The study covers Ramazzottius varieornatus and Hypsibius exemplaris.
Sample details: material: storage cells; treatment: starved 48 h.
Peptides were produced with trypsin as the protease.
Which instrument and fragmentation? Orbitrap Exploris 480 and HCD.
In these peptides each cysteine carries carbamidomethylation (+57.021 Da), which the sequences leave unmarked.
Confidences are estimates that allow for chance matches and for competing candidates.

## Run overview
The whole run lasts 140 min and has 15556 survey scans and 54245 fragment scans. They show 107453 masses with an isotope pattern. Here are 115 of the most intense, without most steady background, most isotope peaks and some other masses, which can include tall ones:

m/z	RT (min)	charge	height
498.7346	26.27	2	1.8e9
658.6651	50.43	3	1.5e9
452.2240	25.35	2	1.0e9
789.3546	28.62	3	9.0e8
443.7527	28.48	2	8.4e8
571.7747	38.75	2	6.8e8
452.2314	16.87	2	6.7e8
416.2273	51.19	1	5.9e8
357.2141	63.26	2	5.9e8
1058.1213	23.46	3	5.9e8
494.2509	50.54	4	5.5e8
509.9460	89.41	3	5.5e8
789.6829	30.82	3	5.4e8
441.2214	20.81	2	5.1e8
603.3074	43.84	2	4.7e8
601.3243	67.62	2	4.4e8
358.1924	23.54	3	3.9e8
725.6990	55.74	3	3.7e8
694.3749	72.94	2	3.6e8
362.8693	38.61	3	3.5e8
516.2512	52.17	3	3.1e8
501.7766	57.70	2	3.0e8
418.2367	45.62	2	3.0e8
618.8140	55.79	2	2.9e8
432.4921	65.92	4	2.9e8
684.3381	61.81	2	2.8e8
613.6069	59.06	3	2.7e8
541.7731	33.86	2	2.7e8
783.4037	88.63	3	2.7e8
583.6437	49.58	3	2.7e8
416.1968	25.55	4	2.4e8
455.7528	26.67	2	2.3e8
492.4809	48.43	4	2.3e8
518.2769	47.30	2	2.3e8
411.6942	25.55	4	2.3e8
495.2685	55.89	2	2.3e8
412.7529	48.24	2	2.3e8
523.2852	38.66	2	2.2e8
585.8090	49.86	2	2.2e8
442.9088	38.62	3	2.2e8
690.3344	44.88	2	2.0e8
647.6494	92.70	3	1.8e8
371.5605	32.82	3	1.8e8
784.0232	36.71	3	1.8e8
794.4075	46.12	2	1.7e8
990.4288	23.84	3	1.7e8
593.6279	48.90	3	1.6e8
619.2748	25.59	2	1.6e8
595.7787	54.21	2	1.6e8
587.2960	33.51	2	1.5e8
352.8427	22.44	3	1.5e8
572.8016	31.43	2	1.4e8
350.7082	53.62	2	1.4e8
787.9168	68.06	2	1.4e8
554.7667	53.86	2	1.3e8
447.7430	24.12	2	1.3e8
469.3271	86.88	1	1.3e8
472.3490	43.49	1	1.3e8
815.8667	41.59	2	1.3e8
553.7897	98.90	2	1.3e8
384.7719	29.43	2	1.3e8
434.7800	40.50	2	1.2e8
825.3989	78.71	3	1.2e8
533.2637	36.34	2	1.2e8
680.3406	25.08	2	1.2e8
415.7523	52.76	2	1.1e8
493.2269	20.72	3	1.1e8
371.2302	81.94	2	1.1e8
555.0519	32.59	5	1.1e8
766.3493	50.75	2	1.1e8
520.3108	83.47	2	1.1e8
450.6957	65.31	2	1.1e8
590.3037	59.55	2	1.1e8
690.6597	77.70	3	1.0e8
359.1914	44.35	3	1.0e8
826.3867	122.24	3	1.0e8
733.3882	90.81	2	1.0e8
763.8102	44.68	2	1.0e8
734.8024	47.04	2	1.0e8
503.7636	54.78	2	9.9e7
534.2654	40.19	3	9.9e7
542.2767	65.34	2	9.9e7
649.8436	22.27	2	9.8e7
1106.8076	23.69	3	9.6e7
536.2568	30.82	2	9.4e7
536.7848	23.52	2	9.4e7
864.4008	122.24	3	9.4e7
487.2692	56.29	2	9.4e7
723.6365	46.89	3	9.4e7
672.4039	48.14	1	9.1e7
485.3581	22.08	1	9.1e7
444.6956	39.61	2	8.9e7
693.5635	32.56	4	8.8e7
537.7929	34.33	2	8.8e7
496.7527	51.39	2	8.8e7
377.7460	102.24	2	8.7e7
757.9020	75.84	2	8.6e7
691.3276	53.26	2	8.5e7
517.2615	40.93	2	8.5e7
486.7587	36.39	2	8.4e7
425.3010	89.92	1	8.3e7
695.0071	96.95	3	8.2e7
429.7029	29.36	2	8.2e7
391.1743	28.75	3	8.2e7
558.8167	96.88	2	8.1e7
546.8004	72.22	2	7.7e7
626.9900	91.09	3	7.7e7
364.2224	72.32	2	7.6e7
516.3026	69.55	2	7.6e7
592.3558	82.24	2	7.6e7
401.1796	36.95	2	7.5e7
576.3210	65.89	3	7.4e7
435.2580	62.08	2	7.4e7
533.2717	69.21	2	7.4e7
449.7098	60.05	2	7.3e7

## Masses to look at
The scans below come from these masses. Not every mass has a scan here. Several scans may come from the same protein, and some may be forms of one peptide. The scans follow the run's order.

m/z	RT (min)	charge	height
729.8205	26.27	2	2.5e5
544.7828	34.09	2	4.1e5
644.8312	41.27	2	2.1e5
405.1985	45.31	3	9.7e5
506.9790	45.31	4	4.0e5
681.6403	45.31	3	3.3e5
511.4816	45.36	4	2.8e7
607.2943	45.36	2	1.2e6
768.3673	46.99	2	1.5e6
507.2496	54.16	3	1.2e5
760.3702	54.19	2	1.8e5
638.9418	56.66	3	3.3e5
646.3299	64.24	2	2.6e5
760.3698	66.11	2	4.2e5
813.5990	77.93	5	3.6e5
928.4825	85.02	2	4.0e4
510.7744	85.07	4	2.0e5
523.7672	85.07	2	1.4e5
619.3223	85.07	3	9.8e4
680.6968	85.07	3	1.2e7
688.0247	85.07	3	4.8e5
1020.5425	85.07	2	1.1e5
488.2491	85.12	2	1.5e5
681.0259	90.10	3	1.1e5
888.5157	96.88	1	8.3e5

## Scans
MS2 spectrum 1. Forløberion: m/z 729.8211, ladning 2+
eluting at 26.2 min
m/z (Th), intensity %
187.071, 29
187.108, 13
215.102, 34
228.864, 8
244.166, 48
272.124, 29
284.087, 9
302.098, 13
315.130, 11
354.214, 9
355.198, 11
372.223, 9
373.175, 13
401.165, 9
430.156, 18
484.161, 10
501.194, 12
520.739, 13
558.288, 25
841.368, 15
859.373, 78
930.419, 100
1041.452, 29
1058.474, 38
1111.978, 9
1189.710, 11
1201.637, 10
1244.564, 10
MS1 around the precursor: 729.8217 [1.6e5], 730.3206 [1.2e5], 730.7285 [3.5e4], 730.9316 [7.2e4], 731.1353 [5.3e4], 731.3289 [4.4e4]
Likeliest peptide: VDGEQAEGDADQPK (0.99)
Interpreted peaks: int(GE) 187.071, a2+ 187.108, b2+ 215.102, y2+ 244.166, b3+ 272.124, int(DGE-H2O) 284.087, int(DGE) 302.098, int(GEQ) 315.130, y3-H2O+ 354.214, y3-NH3+ 355.198, y3+ 372.223, b4+ 401.165, int(DGEQ) 430.156, y10-H2O++ 520.739, y5+ 558.288, y8-H2O+ 841.368, y8+ 859.373, y9+ 930.419, y10-NH3+ 1041.452, y10+ 1058.474

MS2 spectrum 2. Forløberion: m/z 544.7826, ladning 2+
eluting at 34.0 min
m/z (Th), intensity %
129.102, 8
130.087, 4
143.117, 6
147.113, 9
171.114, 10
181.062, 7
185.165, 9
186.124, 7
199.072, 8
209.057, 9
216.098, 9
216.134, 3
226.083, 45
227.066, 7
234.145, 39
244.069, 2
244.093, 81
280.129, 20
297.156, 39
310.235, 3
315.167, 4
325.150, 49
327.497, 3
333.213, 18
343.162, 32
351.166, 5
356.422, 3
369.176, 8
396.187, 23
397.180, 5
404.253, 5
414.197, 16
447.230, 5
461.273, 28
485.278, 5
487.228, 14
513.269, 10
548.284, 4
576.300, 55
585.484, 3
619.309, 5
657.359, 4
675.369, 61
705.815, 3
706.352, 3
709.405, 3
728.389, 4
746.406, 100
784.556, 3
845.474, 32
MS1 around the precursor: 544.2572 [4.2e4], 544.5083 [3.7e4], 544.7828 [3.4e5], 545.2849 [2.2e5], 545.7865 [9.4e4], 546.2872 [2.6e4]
Likeliest peptide: ENVAVDGAVSK (0.99)
Interpreted peaks: y1-H2O+ 129.102, y1-NH3+ 130.087, int(VA-CO) 143.117, y1+ 147.113, int(VA) 171.114, a2+ 216.098, y2-H2O+ 216.134, b2-H2O+ 226.083, b2-NH3+ 227.066, y2+ 234.145, b2+ 244.093, a3+ 315.167, b3-H2O+ 325.150, y3+ 333.213, b3+ 343.162, b4-H2O+ 396.187, y4+ 404.253, b4+ 414.197, y5+ 461.273, b5+ 513.269, y6+ 576.300, y7-H2O+ 657.359, y7+ 675.369, y8-H2O+ 728.389, y8+ 746.406, y9+ 845.474

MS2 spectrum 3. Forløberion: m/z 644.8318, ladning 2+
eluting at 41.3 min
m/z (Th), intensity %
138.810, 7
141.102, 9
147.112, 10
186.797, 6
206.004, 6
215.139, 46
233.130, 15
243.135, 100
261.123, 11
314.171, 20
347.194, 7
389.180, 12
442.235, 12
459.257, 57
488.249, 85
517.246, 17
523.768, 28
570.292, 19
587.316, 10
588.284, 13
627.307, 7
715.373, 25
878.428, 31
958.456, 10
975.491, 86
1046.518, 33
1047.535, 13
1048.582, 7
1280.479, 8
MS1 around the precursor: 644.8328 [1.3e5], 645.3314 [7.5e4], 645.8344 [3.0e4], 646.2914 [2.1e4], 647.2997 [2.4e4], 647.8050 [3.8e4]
Likeliest peptide: LEAPYQQPTNK (0.99)
Interpreted peaks: y1+ 147.112, a2+ 215.139, int(PY-CO) 233.130, b2+ 243.135, int(PY) 261.123, b3+ 314.171, int(PYQ) 389.180, y4-NH3+ 442.235, y4+ 459.257, y8++ 488.249, y9++ 523.768, y5-NH3+ 570.292, y5+ 587.316, y10++ 588.284, y6+ 715.373, y7+ 878.428, y8-NH3+ 958.456, y8+ 975.491, y9+ 1046.518

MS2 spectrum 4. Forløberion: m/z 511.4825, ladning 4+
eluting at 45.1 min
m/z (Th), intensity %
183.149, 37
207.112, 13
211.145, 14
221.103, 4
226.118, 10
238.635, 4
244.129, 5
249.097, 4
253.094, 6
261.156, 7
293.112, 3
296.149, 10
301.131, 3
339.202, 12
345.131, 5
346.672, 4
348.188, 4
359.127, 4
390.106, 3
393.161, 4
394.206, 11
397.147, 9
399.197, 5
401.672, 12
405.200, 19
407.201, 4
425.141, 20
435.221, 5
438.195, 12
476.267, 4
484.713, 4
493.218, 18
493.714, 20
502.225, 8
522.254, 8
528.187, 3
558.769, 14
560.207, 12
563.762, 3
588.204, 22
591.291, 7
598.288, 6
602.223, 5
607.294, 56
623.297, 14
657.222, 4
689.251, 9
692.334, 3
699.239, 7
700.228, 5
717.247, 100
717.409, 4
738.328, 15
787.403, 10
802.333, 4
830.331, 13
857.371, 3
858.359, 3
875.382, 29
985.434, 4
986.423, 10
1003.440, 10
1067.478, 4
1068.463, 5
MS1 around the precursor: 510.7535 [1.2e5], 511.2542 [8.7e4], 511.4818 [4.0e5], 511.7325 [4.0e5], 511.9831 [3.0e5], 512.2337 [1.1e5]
Likeliest peptide: DGDHYEIPIQHDTSSSNK (0.99)
Interpreted peaks: int(IP-CO) 183.149, int(IP) 211.145, y2-NH3+ 244.129, int(DH) 253.094, y2+ 261.156, int(YE) 293.112, int(HY) 301.131, int(PIQ) 339.202, y3+ 348.188, b6++ 359.127, a4+ 397.147, y11+++ 405.200, b4+ 425.141, y4+ 435.221, y8++ 438.195, y9-H2O++ 493.218, y9-NH3++ 493.714, y9++ 502.225, y5+ 522.254, y10++ 558.769, a5+ 560.207, b5+ 588.204, int(PIQHD) 591.291, y11-H2O++ 598.288, y11++ 607.294, y6+ 623.297, a6+ 689.251, int(PIQHDT) 692.334, b6-H2O+ 699.239, b6+ 717.247, y7+ 738.328, a7+ 802.333, b7+ 830.331, y8-H2O+ 857.371, y8-NH3+ 858.359, y8+ 875.382, y9-H2O+ 985.434, y9-NH3+ 986.423, y9+ 1003.440

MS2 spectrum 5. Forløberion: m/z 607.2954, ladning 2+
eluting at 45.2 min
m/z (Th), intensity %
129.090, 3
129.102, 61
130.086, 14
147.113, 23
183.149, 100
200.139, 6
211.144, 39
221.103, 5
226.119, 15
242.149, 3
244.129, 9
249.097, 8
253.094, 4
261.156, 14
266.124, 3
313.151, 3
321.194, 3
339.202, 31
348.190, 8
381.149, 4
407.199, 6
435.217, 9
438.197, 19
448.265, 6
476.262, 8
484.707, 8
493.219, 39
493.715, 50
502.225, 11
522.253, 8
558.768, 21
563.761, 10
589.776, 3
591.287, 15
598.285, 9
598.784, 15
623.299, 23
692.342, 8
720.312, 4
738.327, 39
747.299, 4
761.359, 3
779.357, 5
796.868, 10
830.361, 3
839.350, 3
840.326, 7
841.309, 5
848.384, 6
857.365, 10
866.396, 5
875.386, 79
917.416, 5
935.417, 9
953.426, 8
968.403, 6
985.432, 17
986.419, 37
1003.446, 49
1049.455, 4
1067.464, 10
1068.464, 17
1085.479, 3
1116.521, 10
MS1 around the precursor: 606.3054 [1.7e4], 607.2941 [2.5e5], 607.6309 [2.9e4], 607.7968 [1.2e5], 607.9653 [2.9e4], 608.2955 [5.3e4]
Against scan 4, this peptide measures about 829.32 Da lighter. The two peak together, so the shorter may have broken off the longer in the ion source. Shared peaks include that scan's y5+, y6+, y7+, y8+, y8++, y9+, y9++ and y10++.
Likeliest peptide: PIQHDTSSSNK (0.99)
Interpreted peaks: y1-H2O+ 129.102, y1-NH3+ 130.086, y1+ 147.113, a2+ 183.149, b2+ 211.144, int(IQ) 242.149, y2-NH3+ 244.129, int(HD) 253.094, y2+ 261.156, int(QH) 266.124, b3-H2O+ 321.194, b3+ 339.202, y3+ 348.190, int(QHD) 381.149, y4+ 435.217, y8++ 438.197, a4+ 448.265, b4+ 476.262, y9-H2O++ 493.219, y9-NH3++ 493.715, y9++ 502.225, y5+ 522.253, y10++ 558.768, b5+ 591.287, precursor-H2O++ 598.285, precursor-NH3++ 598.784, y6+ 623.299, b6+ 692.342, y7-H2O+ 720.312, y7+ 738.327, b7-H2O+ 761.359, b8-H2O+ 848.384, y8-H2O+ 857.365, b8+ 866.396, y8+ 875.386, b9-H2O+ 935.417, b9+ 953.426, y9-H2O+ 985.432, y9-NH3+ 986.419, y9+ 1003.446, b10-H2O+ 1049.455, b10+ 1067.464, y10+ 1116.521

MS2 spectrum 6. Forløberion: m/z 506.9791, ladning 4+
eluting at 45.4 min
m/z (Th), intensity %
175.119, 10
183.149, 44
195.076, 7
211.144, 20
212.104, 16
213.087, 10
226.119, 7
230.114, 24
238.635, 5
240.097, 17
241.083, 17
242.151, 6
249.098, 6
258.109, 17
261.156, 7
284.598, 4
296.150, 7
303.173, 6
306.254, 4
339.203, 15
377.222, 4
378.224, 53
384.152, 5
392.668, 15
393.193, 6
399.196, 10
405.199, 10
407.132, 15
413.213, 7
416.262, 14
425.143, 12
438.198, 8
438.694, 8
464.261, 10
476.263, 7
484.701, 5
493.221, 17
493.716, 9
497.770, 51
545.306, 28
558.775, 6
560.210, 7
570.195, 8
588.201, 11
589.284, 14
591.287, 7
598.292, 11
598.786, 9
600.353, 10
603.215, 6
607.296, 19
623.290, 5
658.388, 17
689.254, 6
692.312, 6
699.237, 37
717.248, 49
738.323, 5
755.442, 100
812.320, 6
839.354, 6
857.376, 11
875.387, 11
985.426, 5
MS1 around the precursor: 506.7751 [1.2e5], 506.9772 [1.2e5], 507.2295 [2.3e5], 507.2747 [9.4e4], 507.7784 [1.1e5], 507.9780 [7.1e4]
Likeliest peptide: DGDHYE(-18.01)IPIQHDTSSSNK (0.50); else D(-18.01)GDHYEIPIQHDTSSSNK (0.10); else DGD(-18.01)HYEIPIQHDTSSSNK (0.10); else other (0.30)
Interpreted peaks (top candidate): y2+ 261.156, int(PIQ) 339.203, y11+++ 405.199, b4-H2O+ 407.132, b4+ 425.143, y8++ 438.198, int(PIQH) 476.263, y9-H2O++ 493.221, y9-NH3++ 493.716, y10++ 558.775, a5+ 560.210, b5-H2O+ 570.195, b5+ 588.201, int(PIQHD) 591.287, y11-H2O++ 598.292, y11-NH3++ 598.786, y11++ 607.296, y6+ 623.290, b6+ 699.237, y7+ 738.323, b7+ 812.320, b15++ 839.354, y8-H2O+ 857.376, y8+ 875.387, y9-H2O+ 985.426

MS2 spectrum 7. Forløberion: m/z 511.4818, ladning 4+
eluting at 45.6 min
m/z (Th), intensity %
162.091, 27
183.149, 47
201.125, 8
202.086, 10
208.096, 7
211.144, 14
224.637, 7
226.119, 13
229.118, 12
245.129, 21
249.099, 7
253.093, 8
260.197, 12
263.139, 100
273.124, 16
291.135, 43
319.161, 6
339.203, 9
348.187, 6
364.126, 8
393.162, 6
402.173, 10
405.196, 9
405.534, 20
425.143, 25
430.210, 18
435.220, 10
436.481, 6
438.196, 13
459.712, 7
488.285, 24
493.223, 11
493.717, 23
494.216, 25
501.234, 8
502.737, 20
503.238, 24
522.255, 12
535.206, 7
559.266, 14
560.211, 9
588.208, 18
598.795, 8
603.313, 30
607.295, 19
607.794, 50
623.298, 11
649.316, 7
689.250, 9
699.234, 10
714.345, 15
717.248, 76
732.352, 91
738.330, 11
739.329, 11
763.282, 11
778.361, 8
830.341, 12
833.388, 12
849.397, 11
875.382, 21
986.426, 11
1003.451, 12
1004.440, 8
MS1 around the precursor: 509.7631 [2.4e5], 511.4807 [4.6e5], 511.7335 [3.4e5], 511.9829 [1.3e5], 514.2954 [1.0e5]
Same precursor as scan 4. Shared peaks include scan 4's y5+, y6+, y7+, y8+, y8++, y9+, y11++ and y11+++.
Likeliest peptide: DGDHYEIPIQHDTSSSNK (0.99)
Interpreted peaks: int(PIQ) 339.203, y3+ 348.187, y11+++ 405.196, b4+ 425.143, y4+ 435.220, y8++ 438.196, y9-H2O++ 493.223, y9-NH3++ 493.717, y9-NH3++ M+1 494.216, y5+ 522.255, a5+ 560.211, b5+ 588.208, y11++ 607.295, y6+ 623.298, a6+ 689.250, b6-H2O+ 699.234, b6+ 717.248, y7+ 738.330, b7+ 830.341, y8+ 875.382, y9-NH3+ 986.426, y9+ 1003.451

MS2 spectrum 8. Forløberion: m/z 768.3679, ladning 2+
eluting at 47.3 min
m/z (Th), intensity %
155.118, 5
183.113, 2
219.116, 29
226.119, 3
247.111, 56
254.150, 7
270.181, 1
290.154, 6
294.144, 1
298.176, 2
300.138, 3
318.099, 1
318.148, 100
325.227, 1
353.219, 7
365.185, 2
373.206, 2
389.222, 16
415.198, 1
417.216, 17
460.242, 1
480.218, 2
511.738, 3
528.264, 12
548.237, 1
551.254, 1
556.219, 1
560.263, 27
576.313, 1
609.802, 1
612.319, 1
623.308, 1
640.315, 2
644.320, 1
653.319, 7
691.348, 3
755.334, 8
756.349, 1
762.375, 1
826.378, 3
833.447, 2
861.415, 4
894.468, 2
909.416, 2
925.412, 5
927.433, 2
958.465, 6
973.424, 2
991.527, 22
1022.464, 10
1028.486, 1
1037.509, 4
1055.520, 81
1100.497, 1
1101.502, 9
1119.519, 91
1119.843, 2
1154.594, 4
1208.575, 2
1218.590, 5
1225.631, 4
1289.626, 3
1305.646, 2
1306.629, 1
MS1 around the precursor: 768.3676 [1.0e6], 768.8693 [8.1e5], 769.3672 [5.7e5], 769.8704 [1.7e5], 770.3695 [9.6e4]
Likeliest peptide: M(+15.99)VAVPPGMQIDAM(+31.99)K (0.25); else M(+15.99)VAVPPGM(+31.99)QIDAMK (0.15); else other (0.60)
Interpreted peaks (top candidate): b2-CH4SO+ 183.113, a2+ 219.116, b2+ 247.111, b3-CH4SO+ 254.150, int(VAV) 270.181, a3+ 290.154, b3-H2O+ 300.138, b3+ 318.148, b4-CH4SO+ 353.219, a4+ 389.222, b4+ 417.216, y9++ 511.738, y10-H2O++ 551.254, y10++ 560.263, y11++ 609.802, y8+ 925.412, y9+ 1022.464, y10-H2O+ 1101.502, y10+ 1119.519, b12-H2O+ 1208.575, y11+ 1218.590, y12+ 1289.626

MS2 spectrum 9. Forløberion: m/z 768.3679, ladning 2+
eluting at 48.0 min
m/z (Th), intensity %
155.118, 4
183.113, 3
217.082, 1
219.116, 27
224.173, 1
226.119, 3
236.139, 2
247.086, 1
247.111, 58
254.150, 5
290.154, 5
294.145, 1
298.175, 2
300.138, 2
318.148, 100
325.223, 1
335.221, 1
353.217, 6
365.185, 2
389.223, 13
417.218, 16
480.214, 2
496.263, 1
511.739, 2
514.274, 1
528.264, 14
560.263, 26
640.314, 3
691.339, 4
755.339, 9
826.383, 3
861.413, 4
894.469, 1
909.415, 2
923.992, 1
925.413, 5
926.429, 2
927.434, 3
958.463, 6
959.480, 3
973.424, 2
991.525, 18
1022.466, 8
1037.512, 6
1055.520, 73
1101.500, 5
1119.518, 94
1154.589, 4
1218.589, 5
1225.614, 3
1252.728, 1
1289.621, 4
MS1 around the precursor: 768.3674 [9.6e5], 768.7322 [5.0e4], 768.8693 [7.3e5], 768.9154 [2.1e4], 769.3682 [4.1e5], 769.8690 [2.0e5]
Likeliest peptide: M(+15.99)VAVPPGMQIDAM(+31.99)K (0.25); else M(+15.99)VAVPPGM(+31.99)QIDAMK (0.10); else other (0.65)
Interpreted peaks (top candidate): b2-CH4SO+ 183.113, a2+ 219.116, b2+ 247.111, b3-CH4SO+ 254.150, a3+ 290.154, b3-H2O+ 300.138, b3+ 318.148, b4-CH4SO+ 353.217, a4+ 389.223, b4+ 417.218, b5-H2O+ 496.263, y9++ 511.739, b5+ 514.274, y10++ 560.263, y8+ 925.413, y9+ 1022.466, y10-H2O+ 1101.500, y10+ 1119.518, y11+ 1218.589, y12+ 1289.621

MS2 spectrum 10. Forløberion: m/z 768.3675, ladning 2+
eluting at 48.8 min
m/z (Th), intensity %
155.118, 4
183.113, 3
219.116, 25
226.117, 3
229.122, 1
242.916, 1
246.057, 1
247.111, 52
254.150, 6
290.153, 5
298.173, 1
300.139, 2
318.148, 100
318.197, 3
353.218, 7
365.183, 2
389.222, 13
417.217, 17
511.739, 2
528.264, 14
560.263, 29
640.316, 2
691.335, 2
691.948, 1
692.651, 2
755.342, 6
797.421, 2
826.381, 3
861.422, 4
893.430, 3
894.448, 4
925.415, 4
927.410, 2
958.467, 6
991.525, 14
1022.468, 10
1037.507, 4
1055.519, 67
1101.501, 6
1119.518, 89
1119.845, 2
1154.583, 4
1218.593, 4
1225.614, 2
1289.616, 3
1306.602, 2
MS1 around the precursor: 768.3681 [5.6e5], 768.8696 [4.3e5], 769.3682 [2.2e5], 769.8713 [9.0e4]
Likeliest peptide: M(+15.99)VAVPPGMQIDAM(+31.99)K (0.20); else M(+15.99)VAVPPGM(+31.99)QIDAMK (0.15); else other (0.65)
Interpreted peaks (top candidate): b2-CH4SO+ 183.113, a2+ 219.116, b2+ 247.111, b3-CH4SO+ 254.150, a3+ 290.153, b3-H2O+ 300.139, b3+ 318.148, b4-CH4SO+ 353.218, a4+ 389.222, b4+ 417.217, y9++ 511.739, y10++ 560.263, y8+ 925.415, y9+ 1022.468, y10-H2O+ 1101.501, y10+ 1119.518, y11+ 1218.593, y12+ 1289.616

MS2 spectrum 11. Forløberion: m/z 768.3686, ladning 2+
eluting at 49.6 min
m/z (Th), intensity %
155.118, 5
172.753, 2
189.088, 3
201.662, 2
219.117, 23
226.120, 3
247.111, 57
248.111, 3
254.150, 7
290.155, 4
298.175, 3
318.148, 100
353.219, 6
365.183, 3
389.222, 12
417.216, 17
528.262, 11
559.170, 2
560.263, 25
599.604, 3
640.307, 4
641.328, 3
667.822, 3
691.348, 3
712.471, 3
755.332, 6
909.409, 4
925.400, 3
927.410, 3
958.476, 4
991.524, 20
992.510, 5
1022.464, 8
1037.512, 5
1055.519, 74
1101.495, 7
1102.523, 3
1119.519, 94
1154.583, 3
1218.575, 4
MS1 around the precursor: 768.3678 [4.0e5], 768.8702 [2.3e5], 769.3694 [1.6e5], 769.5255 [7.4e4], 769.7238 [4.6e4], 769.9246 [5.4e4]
Likeliest peptide: M(+15.99)VAVPPGMQIDAM(+31.99)K (0.20); else M(+15.99)VAVPPGM(+31.99)QIDAMK (0.15); else other (0.65)
Interpreted peaks (top candidate): a2+ 219.117, b2+ 247.111, b3-CH4SO+ 254.150, a3+ 290.155, b3+ 318.148, b4-CH4SO+ 353.219, a4+ 389.222, b4+ 417.216, y10++ 560.263, y9+ 1022.464, y10-H2O+ 1101.495, y10+ 1119.519, y11+ 1218.575

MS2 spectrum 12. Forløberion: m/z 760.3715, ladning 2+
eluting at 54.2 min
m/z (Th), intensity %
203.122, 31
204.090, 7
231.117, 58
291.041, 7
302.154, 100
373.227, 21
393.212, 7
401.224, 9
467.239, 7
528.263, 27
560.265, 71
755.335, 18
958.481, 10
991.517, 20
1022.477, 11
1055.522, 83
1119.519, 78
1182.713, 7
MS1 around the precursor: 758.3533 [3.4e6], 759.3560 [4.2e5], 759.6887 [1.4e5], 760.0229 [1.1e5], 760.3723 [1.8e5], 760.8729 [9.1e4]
Likeliest peptide: MVAVPPGM(+15.99)QIDAM(+15.99)K (0.90)
Interpreted peaks: a2+ 203.122, b2+ 231.117, b3+ 302.154, a4+ 373.227, b4+ 401.224, y10-CH4SO++ 528.263, y10++ 560.265, y9+ 1022.477, y10-CH4SO+ 1055.522, y10+ 1119.519

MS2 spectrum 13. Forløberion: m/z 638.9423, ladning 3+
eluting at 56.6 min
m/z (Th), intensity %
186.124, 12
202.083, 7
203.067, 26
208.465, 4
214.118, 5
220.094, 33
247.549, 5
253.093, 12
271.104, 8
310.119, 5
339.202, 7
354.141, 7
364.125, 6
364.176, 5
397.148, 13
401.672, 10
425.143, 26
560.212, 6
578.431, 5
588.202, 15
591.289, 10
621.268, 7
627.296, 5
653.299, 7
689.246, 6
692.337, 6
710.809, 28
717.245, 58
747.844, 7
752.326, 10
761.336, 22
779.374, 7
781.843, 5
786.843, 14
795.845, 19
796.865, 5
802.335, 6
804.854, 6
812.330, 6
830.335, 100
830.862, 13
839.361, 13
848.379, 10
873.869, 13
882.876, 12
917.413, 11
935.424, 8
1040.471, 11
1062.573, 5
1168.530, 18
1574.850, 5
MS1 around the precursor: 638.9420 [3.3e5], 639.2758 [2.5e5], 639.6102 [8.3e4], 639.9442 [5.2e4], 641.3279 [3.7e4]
Relative to scan 7, this peptide measures about 128.09 Da lighter. Shared peaks include scan 7's b4+, b5+, b6+ and b7+. Shifted by that mass: scan 7's y3+ to 220.094 (y2+ here).
Likeliest peptide: DGDHYEIPIQHDTSSSN (0.99)
Interpreted peaks: y2-H2O+ 202.083, y2-NH3+ 203.067, y2+ 220.094, int(DH) 253.093, int(PIQ) 339.202, int(HDT) 354.141, a4+ 397.148, b4+ 425.143, a5+ 560.212, b5+ 588.202, int(PIQHD) 591.289, b11++ 653.299, int(PIQHDT) 692.337, b12++ 710.809, b6+ 717.245, b13-H2O++ 752.326, b13++ 761.336, b14-H2O++ 795.845, a7+ 802.335, b14++ 804.854, b7-H2O+ 812.330, b7+ 830.335, b15-H2O++ 839.361, b16-H2O++ 882.876, b9+ 1040.471, b10+ 1168.530

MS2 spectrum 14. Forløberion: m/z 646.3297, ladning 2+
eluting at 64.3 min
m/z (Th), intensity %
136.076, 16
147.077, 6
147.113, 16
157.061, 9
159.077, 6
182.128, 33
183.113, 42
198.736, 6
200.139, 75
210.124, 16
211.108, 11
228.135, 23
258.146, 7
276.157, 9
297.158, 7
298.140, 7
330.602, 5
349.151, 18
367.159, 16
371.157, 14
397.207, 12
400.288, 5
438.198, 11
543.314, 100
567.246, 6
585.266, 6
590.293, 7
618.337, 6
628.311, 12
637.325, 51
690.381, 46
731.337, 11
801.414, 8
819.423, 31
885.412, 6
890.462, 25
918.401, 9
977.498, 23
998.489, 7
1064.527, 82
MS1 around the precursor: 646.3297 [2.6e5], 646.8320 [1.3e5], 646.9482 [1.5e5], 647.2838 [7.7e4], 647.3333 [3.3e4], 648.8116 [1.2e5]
Likeliest peptide: QVSSAEFPGLEK (0.99)
Interpreted peaks: y1+ 147.113, int(SA) 159.077, a2+ 200.139, b2-H2O+ 210.124, b2-NH3+ 211.108, b2+ 228.135, y2-H2O+ 258.146, y2+ 276.157, b3-H2O+ 297.158, b3-NH3+ 298.140, int(PGLE) 397.207, y5+ 543.314, precursor-H2O++ 637.325, y6+ 690.381, b7-H2O+ 731.337, y7-H2O+ 801.414, y7+ 819.423, b9-H2O+ 885.412, y8+ 890.462, y9+ 977.498, b10-H2O+ 998.489, y10+ 1064.527

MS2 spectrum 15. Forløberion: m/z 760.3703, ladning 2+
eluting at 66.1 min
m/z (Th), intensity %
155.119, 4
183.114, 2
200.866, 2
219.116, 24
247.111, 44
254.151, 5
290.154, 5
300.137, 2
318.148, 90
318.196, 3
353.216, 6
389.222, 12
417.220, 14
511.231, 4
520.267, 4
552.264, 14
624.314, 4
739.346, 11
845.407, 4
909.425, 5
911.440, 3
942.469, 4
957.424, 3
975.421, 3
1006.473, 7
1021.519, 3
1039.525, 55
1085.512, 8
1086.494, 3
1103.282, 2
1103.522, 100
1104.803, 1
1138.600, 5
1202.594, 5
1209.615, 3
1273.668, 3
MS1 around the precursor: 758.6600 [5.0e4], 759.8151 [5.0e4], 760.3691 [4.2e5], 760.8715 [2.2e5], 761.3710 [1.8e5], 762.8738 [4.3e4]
Likeliest peptide: M(+15.99)VAVPPGMQIDAM(+15.99)K (0.55); else M(+15.99)VAVPPGM(+15.99)QIDAMK (0.35)
Interpreted peaks (top candidate): b2-CH4SO+ 183.114, a2+ 219.116, b2+ 247.111, b3-CH4SO+ 254.151, a3+ 290.154, b3-H2O+ 300.137, b3+ 318.148, b4-CH4SO+ 353.216, a4+ 389.222, b4+ 417.220, int(PPGMQ) 511.231, y10-CH4SO++ 520.267, y10++ 552.264, int(PPGMQI) 624.314, y8+ 909.425, y9-CH4SO+ 942.469, y9+ 1006.473, y10-CH4SO+ 1039.525, y10-H2O+ 1085.512, y10-NH3+ 1086.494, y10+ 1103.522, y11-CH4SO+ 1138.600, y11+ 1202.594

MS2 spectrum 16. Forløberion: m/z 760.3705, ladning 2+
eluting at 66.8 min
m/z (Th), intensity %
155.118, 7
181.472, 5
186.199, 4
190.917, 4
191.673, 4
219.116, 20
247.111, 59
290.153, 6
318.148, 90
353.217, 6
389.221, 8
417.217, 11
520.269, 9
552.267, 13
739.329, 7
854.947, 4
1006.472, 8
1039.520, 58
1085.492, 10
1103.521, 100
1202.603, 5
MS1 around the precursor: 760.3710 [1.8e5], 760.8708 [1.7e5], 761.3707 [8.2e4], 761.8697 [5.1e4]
Likeliest peptide: M(+15.99)VAVPPGMQIDAM(+15.99)K (0.45); else M(+15.99)VAVPPGM(+15.99)QIDAMK (0.40)
Interpreted peaks (top candidate): a2+ 219.116, b2+ 247.111, a3+ 290.153, b3+ 318.148, b4-CH4SO+ 353.217, a4+ 389.221, b4+ 417.217, y10-CH4SO++ 520.269, y10++ 552.267, y9+ 1006.472, y10-CH4SO+ 1039.520, y10+ 1103.521, y11+ 1202.603

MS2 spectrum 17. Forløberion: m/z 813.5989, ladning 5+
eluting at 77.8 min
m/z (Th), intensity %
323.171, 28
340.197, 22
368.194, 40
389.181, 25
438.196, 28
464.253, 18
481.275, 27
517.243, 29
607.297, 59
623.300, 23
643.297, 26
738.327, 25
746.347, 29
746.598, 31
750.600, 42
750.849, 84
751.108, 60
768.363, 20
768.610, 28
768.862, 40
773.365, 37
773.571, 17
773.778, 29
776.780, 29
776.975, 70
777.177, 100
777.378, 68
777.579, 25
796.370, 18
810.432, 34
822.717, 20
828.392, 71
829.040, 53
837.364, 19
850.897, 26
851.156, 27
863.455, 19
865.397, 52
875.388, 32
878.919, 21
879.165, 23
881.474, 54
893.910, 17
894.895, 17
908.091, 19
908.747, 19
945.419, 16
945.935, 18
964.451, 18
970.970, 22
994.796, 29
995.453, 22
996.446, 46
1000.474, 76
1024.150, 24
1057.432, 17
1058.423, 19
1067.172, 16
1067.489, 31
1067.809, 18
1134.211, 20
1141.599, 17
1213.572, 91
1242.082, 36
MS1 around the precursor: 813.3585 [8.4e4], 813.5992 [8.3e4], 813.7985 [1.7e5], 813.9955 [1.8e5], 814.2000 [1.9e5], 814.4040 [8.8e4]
Against scan 4, the neutral mass is about 2021.06 Da heavier. The peaks in common include scan 4's y6+, y7+, y8+, y8++ and y11++.
Likeliest peptide: LAPNGVLSLEAPYQQPTNKDGDHYEIPIQHDTSSSNK (0.90)
Interpreted peaks: int(PNGV) 368.194, int(PYQ) 389.181, y8++ 438.196, int(PYQQ) 517.243, y11++ 607.297, y6+ 623.300, y17+++ 643.297, y7+ 738.327, y35^5 776.780, y35^5 M+1 776.975, y35^5 M+2 777.177, y35^5 M+3 777.378, y22+++ 828.392, y8+ 875.388, y17++ 964.451, y26+++ 1000.474, y27+++ 1024.150, y28+++ 1067.172, y11+ 1213.572, y22++ 1242.082

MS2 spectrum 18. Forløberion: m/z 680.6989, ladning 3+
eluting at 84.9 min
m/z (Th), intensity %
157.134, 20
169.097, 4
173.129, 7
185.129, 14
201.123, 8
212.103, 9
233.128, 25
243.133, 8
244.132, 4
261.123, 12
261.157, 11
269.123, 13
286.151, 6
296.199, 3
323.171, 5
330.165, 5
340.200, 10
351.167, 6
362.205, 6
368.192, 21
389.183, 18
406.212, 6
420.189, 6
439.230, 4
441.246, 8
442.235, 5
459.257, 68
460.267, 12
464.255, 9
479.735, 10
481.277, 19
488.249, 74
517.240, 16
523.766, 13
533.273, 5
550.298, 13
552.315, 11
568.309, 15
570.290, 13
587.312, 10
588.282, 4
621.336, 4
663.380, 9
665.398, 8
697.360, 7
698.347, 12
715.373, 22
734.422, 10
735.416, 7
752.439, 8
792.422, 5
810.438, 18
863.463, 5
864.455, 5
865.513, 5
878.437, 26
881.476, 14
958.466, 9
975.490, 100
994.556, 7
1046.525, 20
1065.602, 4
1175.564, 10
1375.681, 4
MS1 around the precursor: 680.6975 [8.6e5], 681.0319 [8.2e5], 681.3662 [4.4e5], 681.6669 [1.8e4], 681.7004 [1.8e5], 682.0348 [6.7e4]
Relative to scan 3, this peptide measures about 751.43 Da heavier. The peaks in common include that scan's y5+, y6+, y7+, y8+, y8++, y9+, y9++ and y10++. Shifted by that mass: that scan's b2+ to 994.556 (b10+ here), b3+ to 1065.602 (b11+ here).
Likeliest peptide: LAPNGVLSLEAPYQQPTNK (0.99)
Interpreted peaks: a2+ 157.134, int(AP) 169.097, int(LS-CO) 173.129, b2+ 185.129, int(LS) 201.123, int(PN) 212.103, int(PY-CO) 233.128, int(LE) 243.133, y2-NH3+ 244.132, int(PY) 261.123, y2+ 261.157, int(PNG) 269.123, int(SLE) 330.165, y3+ 362.205, int(PNGV) 368.192, int(PYQ) 389.183, int(YQQ) 420.189, y4-H2O+ 441.246, y4-NH3+ 442.235, y4+ 459.257, y8-NH3++ 479.735, int(PNGVL) 481.277, y8++ 488.249, int(PYQQ) 517.240, y9++ 523.766, b6+ 552.315, int(PNGVLS) 568.309, y5-NH3+ 570.290, y5+ 587.312, y10++ 588.282, b7+ 665.398, y6-H2O+ 697.360, y6-NH3+ 698.347, y6+ 715.373, b8-H2O+ 734.422, b8+ 752.439, b9+ 865.513, y7+ 878.437, y8-NH3+ 958.466, y8+ 975.490, b10+ 994.556, y9+ 1046.525, b11+ 1065.602, y10+ 1175.564, y12+ 1375.681

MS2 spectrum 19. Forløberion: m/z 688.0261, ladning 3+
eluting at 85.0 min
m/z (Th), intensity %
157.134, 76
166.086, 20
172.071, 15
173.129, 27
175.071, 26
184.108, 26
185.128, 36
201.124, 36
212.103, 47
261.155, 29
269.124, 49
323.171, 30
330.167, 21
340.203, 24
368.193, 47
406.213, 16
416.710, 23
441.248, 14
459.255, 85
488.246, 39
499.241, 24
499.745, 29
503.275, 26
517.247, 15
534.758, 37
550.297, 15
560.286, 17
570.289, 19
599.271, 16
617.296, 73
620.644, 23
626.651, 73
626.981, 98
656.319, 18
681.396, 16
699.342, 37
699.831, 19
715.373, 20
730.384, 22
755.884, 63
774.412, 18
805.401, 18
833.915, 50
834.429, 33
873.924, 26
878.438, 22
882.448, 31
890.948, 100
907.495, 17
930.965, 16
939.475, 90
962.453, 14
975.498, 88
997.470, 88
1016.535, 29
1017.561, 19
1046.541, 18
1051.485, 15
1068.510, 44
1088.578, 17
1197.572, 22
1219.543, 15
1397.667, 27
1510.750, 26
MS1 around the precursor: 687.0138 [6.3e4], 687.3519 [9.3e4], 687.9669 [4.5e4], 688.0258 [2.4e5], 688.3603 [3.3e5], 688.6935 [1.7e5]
Compared with scan 18, the neutral mass is about 21.98 Da heavier. Recurring here: that scan's b2+, y2+, y4+, y6+, y7+, y8+, y8++ and y9+. Moved by the same mass, divided by the ion's charge: scan 18's b10+ to 1016.535, y10+ to 1197.572, y10++ to 599.271, y12+ to 1397.667.
Likeliest peptide: LAPNGVLSLEAPYQQPTNK + a sodium ion in place of a proton (+21.982 Da) (site open) (0.90)
Interpreted peaks: a2+ 157.134, int(NG) 172.071, int(LS-CO) 173.129, int(PN-CO) 184.108, b2+ 185.128, int(LS) 201.124, int(PN) 212.103, y2+ 261.155, int(PNG) 269.124, int(PNGV) 368.193, y4-H2O+ 441.248, y4+ 459.255, y8++ 488.246, y5-NH3+ 570.289, y10++ 599.271, y17+++ 626.651, y17+++ M+1 626.981, y12++ 699.342, y6+ 715.373, y13++ 755.884, y14++ 805.401, y15++ 833.915, y7+ 878.438, y16-NH3++ 882.448, y16++ 890.948, y17-NH3++ 930.965, y17++ 939.475, y8+ 975.498, b10+ 1016.535, y9+ 1046.541, y10+ 1197.572, y12+ 1397.667, y13+ 1510.750

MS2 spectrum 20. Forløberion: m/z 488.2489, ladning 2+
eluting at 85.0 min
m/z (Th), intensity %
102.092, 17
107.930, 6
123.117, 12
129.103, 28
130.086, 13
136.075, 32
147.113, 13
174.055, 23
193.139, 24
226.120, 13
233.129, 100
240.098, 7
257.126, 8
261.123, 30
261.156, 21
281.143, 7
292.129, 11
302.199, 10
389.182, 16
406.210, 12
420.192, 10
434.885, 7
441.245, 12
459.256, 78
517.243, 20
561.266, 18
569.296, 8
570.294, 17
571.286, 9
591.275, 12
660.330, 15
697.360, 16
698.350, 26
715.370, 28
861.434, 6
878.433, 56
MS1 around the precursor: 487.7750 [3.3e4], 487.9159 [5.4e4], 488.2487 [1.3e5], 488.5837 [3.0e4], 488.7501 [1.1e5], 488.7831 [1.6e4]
Relative to scan 3, the neutral mass is about 313.17 Da lighter. Shared peaks include that scan's y1+, y4+, y6+ and y7+.
Likeliest peptide: PYQQPTNK (0.99)
Interpreted peaks: y1-H2O+ 129.103, y1-NH3+ 130.086, imm. Y 136.075, y1+ 147.113, int(QP) 226.120, a2+ 233.129, int(QQ) 257.126, b2+ 261.123, y2+ 261.156, int(YQ) 292.129, b3+ 389.182, y4-H2O+ 441.245, y4+ 459.256, b4+ 517.243, y5-H2O+ 569.296, y5-NH3+ 570.294, y6-H2O+ 697.360, y6-NH3+ 698.350, y6+ 715.370, y7+ 878.433

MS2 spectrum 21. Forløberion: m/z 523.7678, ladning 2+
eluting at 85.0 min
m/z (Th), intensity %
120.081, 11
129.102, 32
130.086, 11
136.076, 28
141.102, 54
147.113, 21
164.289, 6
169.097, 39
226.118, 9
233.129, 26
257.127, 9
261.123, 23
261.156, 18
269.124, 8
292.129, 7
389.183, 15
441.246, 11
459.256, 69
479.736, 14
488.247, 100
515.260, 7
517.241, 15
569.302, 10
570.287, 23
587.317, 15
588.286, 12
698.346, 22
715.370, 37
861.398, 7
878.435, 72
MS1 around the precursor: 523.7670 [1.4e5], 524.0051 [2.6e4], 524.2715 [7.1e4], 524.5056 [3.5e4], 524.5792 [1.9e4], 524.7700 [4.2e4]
Relative to scan 20, the neutral mass is about 71.04 Da heavier. Shared peaks include scan 20's y1+, y2+, y4+, y6+ and y7+. Shifted by that mass: that scan's b4+ to 588.286 (b5+ here).
Likeliest peptide: APYQQPTNK (0.99)
Interpreted peaks: y1-H2O+ 129.102, y1-NH3+ 130.086, imm. Y 136.076, a2+ 141.102, y1+ 147.113, b2+ 169.097, int(QP) 226.118, int(PY-CO) 233.129, int(QQ) 257.127, int(PY) 261.123, y2+ 261.156, int(YQ) 292.129, int(PYQ) 389.183, y4-H2O+ 441.246, y4+ 459.256, y8-NH3++ 479.736, y8++ 488.247, precursor-NH3++ 515.260, int(PYQQ) 517.241, y5-H2O+ 569.302, y5-NH3+ 570.287, y5+ 587.317, b5+ 588.286, y6-NH3+ 698.346, y6+ 715.370, y7-NH3+ 861.398, y7+ 878.435

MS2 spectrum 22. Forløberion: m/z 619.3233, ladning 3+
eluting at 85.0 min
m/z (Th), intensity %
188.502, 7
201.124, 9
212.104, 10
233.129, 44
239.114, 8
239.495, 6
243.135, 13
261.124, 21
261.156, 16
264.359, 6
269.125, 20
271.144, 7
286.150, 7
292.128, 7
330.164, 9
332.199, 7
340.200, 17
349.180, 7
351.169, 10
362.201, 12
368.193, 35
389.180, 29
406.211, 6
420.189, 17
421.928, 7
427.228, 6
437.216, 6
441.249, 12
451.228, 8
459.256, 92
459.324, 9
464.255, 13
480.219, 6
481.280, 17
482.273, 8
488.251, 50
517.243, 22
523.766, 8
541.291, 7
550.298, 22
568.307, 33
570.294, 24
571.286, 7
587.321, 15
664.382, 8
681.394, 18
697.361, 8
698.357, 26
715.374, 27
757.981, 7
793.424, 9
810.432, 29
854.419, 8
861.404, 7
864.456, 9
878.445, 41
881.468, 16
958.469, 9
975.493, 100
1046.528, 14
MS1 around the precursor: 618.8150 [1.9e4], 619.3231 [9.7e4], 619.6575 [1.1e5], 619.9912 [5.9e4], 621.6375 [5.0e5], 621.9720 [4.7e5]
Against scan 18, the neutral mass is about 184.13 Da lighter. The two peak together, so the shorter may have broken off the longer in the ion source. Shared peaks include scan 18's y4+, y5+, y6+, y7+, y8+, y8++, y9+ and y9++. Moved by the same mass: that scan's b6+ to 368.193 (b4+ here), b7+ to 481.280 (b5+ here), b8+ to 568.307 (b6+ here), b9+ to 681.394 (b7+ here), b10+ to 810.432 (b8+ here).
Likeliest peptide: PNGVLSLEAPYQQPTNK (0.99)
Interpreted peaks: int(LS) 201.124, b2+ 212.104, int(PY-CO) 233.129, int(LE) 243.135, int(PY) 261.124, y2+ 261.156, b3+ 269.125, int(YQ) 292.128, int(SLE) 330.164, a4+ 340.200, y6-H2O++ 349.180, b4-NH3+ 351.169, y3+ 362.201, b4+ 368.193, int(PYQ) 389.180, int(YQQ) 420.189, y4-H2O+ 441.249, y4+ 459.256, b5-NH3+ 464.255, b5+ 481.280, y8++ 488.251, int(PYQQ) 517.243, y9++ 523.766, b6-H2O+ 550.298, b6+ 568.307, y5-NH3+ 570.294, y5+ 587.321, b7+ 681.394, y6-H2O+ 697.361, y6-NH3+ 698.357, y6+ 715.374, b8+ 810.432, y7-NH3+ 861.404, b9-NH3+ 864.456, y7+ 878.445, b9+ 881.468, y8-NH3+ 958.469, y8+ 975.493, y9+ 1046.528

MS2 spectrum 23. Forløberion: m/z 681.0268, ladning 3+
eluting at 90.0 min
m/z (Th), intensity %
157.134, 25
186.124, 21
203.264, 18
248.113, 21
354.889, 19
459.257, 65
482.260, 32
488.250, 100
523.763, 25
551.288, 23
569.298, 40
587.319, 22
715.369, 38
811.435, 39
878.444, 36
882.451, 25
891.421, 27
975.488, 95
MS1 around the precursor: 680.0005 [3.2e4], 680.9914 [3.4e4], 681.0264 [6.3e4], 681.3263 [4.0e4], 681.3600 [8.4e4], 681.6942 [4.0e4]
Against scan 18, the neutral mass is about 0.98 Da heavier. Shared peaks include scan 18's y4+, y5+, y6+, y7+, y8+, y8++ and y9++.
Likeliest peptide: LAPN(+0.98)GVLSLEAPYQQPTNK (0.90)
Interpreted peaks: a2+ 157.134, y4+ 459.257, int(PN(+0.98)GVL) 482.260, y8++ 488.250, y9++ 523.763, y5-H2O+ 569.298, y5+ 587.319, y6+ 715.369, y7+ 878.444, y8+ 975.488

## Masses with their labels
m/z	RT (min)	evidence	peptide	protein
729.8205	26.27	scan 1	VDGEQAEGDADQPK	threonine--tRNA ligase (A0A1D1W7Q7)
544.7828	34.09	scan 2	ENVAVDGAVSK	threonine--tRNA ligase (A0A1D1W7Q7)
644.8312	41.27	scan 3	LEAPYQQPTNK	HSP20-1 (A0A1D1UF75)
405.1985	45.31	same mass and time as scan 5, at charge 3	PIQHDTSSSNK	HSP20-1 (A0A1D1UF75)
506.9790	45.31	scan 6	DGDHYE(-18.01)IPIQHDTSSSNK (only a guess)	HSP20-1 (A0A1D1UF75), if the peptide is right
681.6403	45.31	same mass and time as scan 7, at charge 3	DGDHYEIPIQHDTSSSNK	HSP20-1 (A0A1D1UF75)
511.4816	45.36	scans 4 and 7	DGDHYEIPIQHDTSSSNK	HSP20-1 (A0A1D1UF75)
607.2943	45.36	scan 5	PIQHDTSSSNK	HSP20-1 (A0A1D1UF75)
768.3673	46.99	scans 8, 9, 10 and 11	M(+15.99)VAVPPGMQIDAM(+31.99)K (only a guess)	HSP20-1 (A0A1D1UF75), if the peptide is right
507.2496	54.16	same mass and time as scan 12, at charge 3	MVAVPPGM(+15.99)QIDAM(+15.99)K	HSP20-1 (A0A1D1UF75)
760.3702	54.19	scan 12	MVAVPPGM(+15.99)QIDAM(+15.99)K	HSP20-1 (A0A1D1UF75)
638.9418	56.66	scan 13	DGDHYEIPIQHDTSSSN	HSP20-1 (A0A1D1UF75)
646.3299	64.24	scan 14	QVSSAEFPGLEK	threonine--tRNA ligase (A0A1D1W7Q7)
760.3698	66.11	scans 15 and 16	M(+15.99)VAVPPGMQIDAM(+15.99)K (site uncertain)	HSP20-1 (A0A1D1UF75)
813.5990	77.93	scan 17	LAPNGVLSLEAPYQQPTNKDGDHYEIPIQHDTSSSNK	HSP20-1 (A0A1D1UF75)
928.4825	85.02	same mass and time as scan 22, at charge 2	PNGVLSLEAPYQQPTNK	HSP20-1 (A0A1D1UF75)
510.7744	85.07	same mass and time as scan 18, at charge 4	LAPNGVLSLEAPYQQPTNK	HSP20-1 (A0A1D1UF75)
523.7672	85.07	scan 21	APYQQPTNK	HSP20-1 (A0A1D1UF75)
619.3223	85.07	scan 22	PNGVLSLEAPYQQPTNK	HSP20-1 (A0A1D1UF75)
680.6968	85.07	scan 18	LAPNGVLSLEAPYQQPTNK	HSP20-1 (A0A1D1UF75)
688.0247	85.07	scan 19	LAPNGVLSLEAPYQQPTNK + a sodium ion in place of a proton (+21.982 Da) (site open)	HSP20-1 (A0A1D1UF75)
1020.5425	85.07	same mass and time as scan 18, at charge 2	LAPNGVLSLEAPYQQPTNK	HSP20-1 (A0A1D1UF75)
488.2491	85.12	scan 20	PYQQPTNK	HSP20-1 (A0A1D1UF75)
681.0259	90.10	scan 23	LAPN(+0.98)GVLSLEAPYQQPTNK	HSP20-1 (A0A1D1UF75)
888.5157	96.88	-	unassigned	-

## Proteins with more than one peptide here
- Scans 1, 2 and 14: 3 peptides of threonine--tRNA ligase (RvY_18561-1, A0A1D1W7Q7). These scans cover residues 129-153 and 270-281 of its 796 residues.
- Scans 3, 4, 5, 7, 12, 13, 15, 16, 17, 18, 19, 20, 21, 22 and 23: 10 peptides of HSP20-1 (RvY_01018-1, A0A1D1UF75). These scans cover residues 137-150 and 153-189 of its 192 residues. Scans 6, 8, 9, 10 and 11 may belong here too.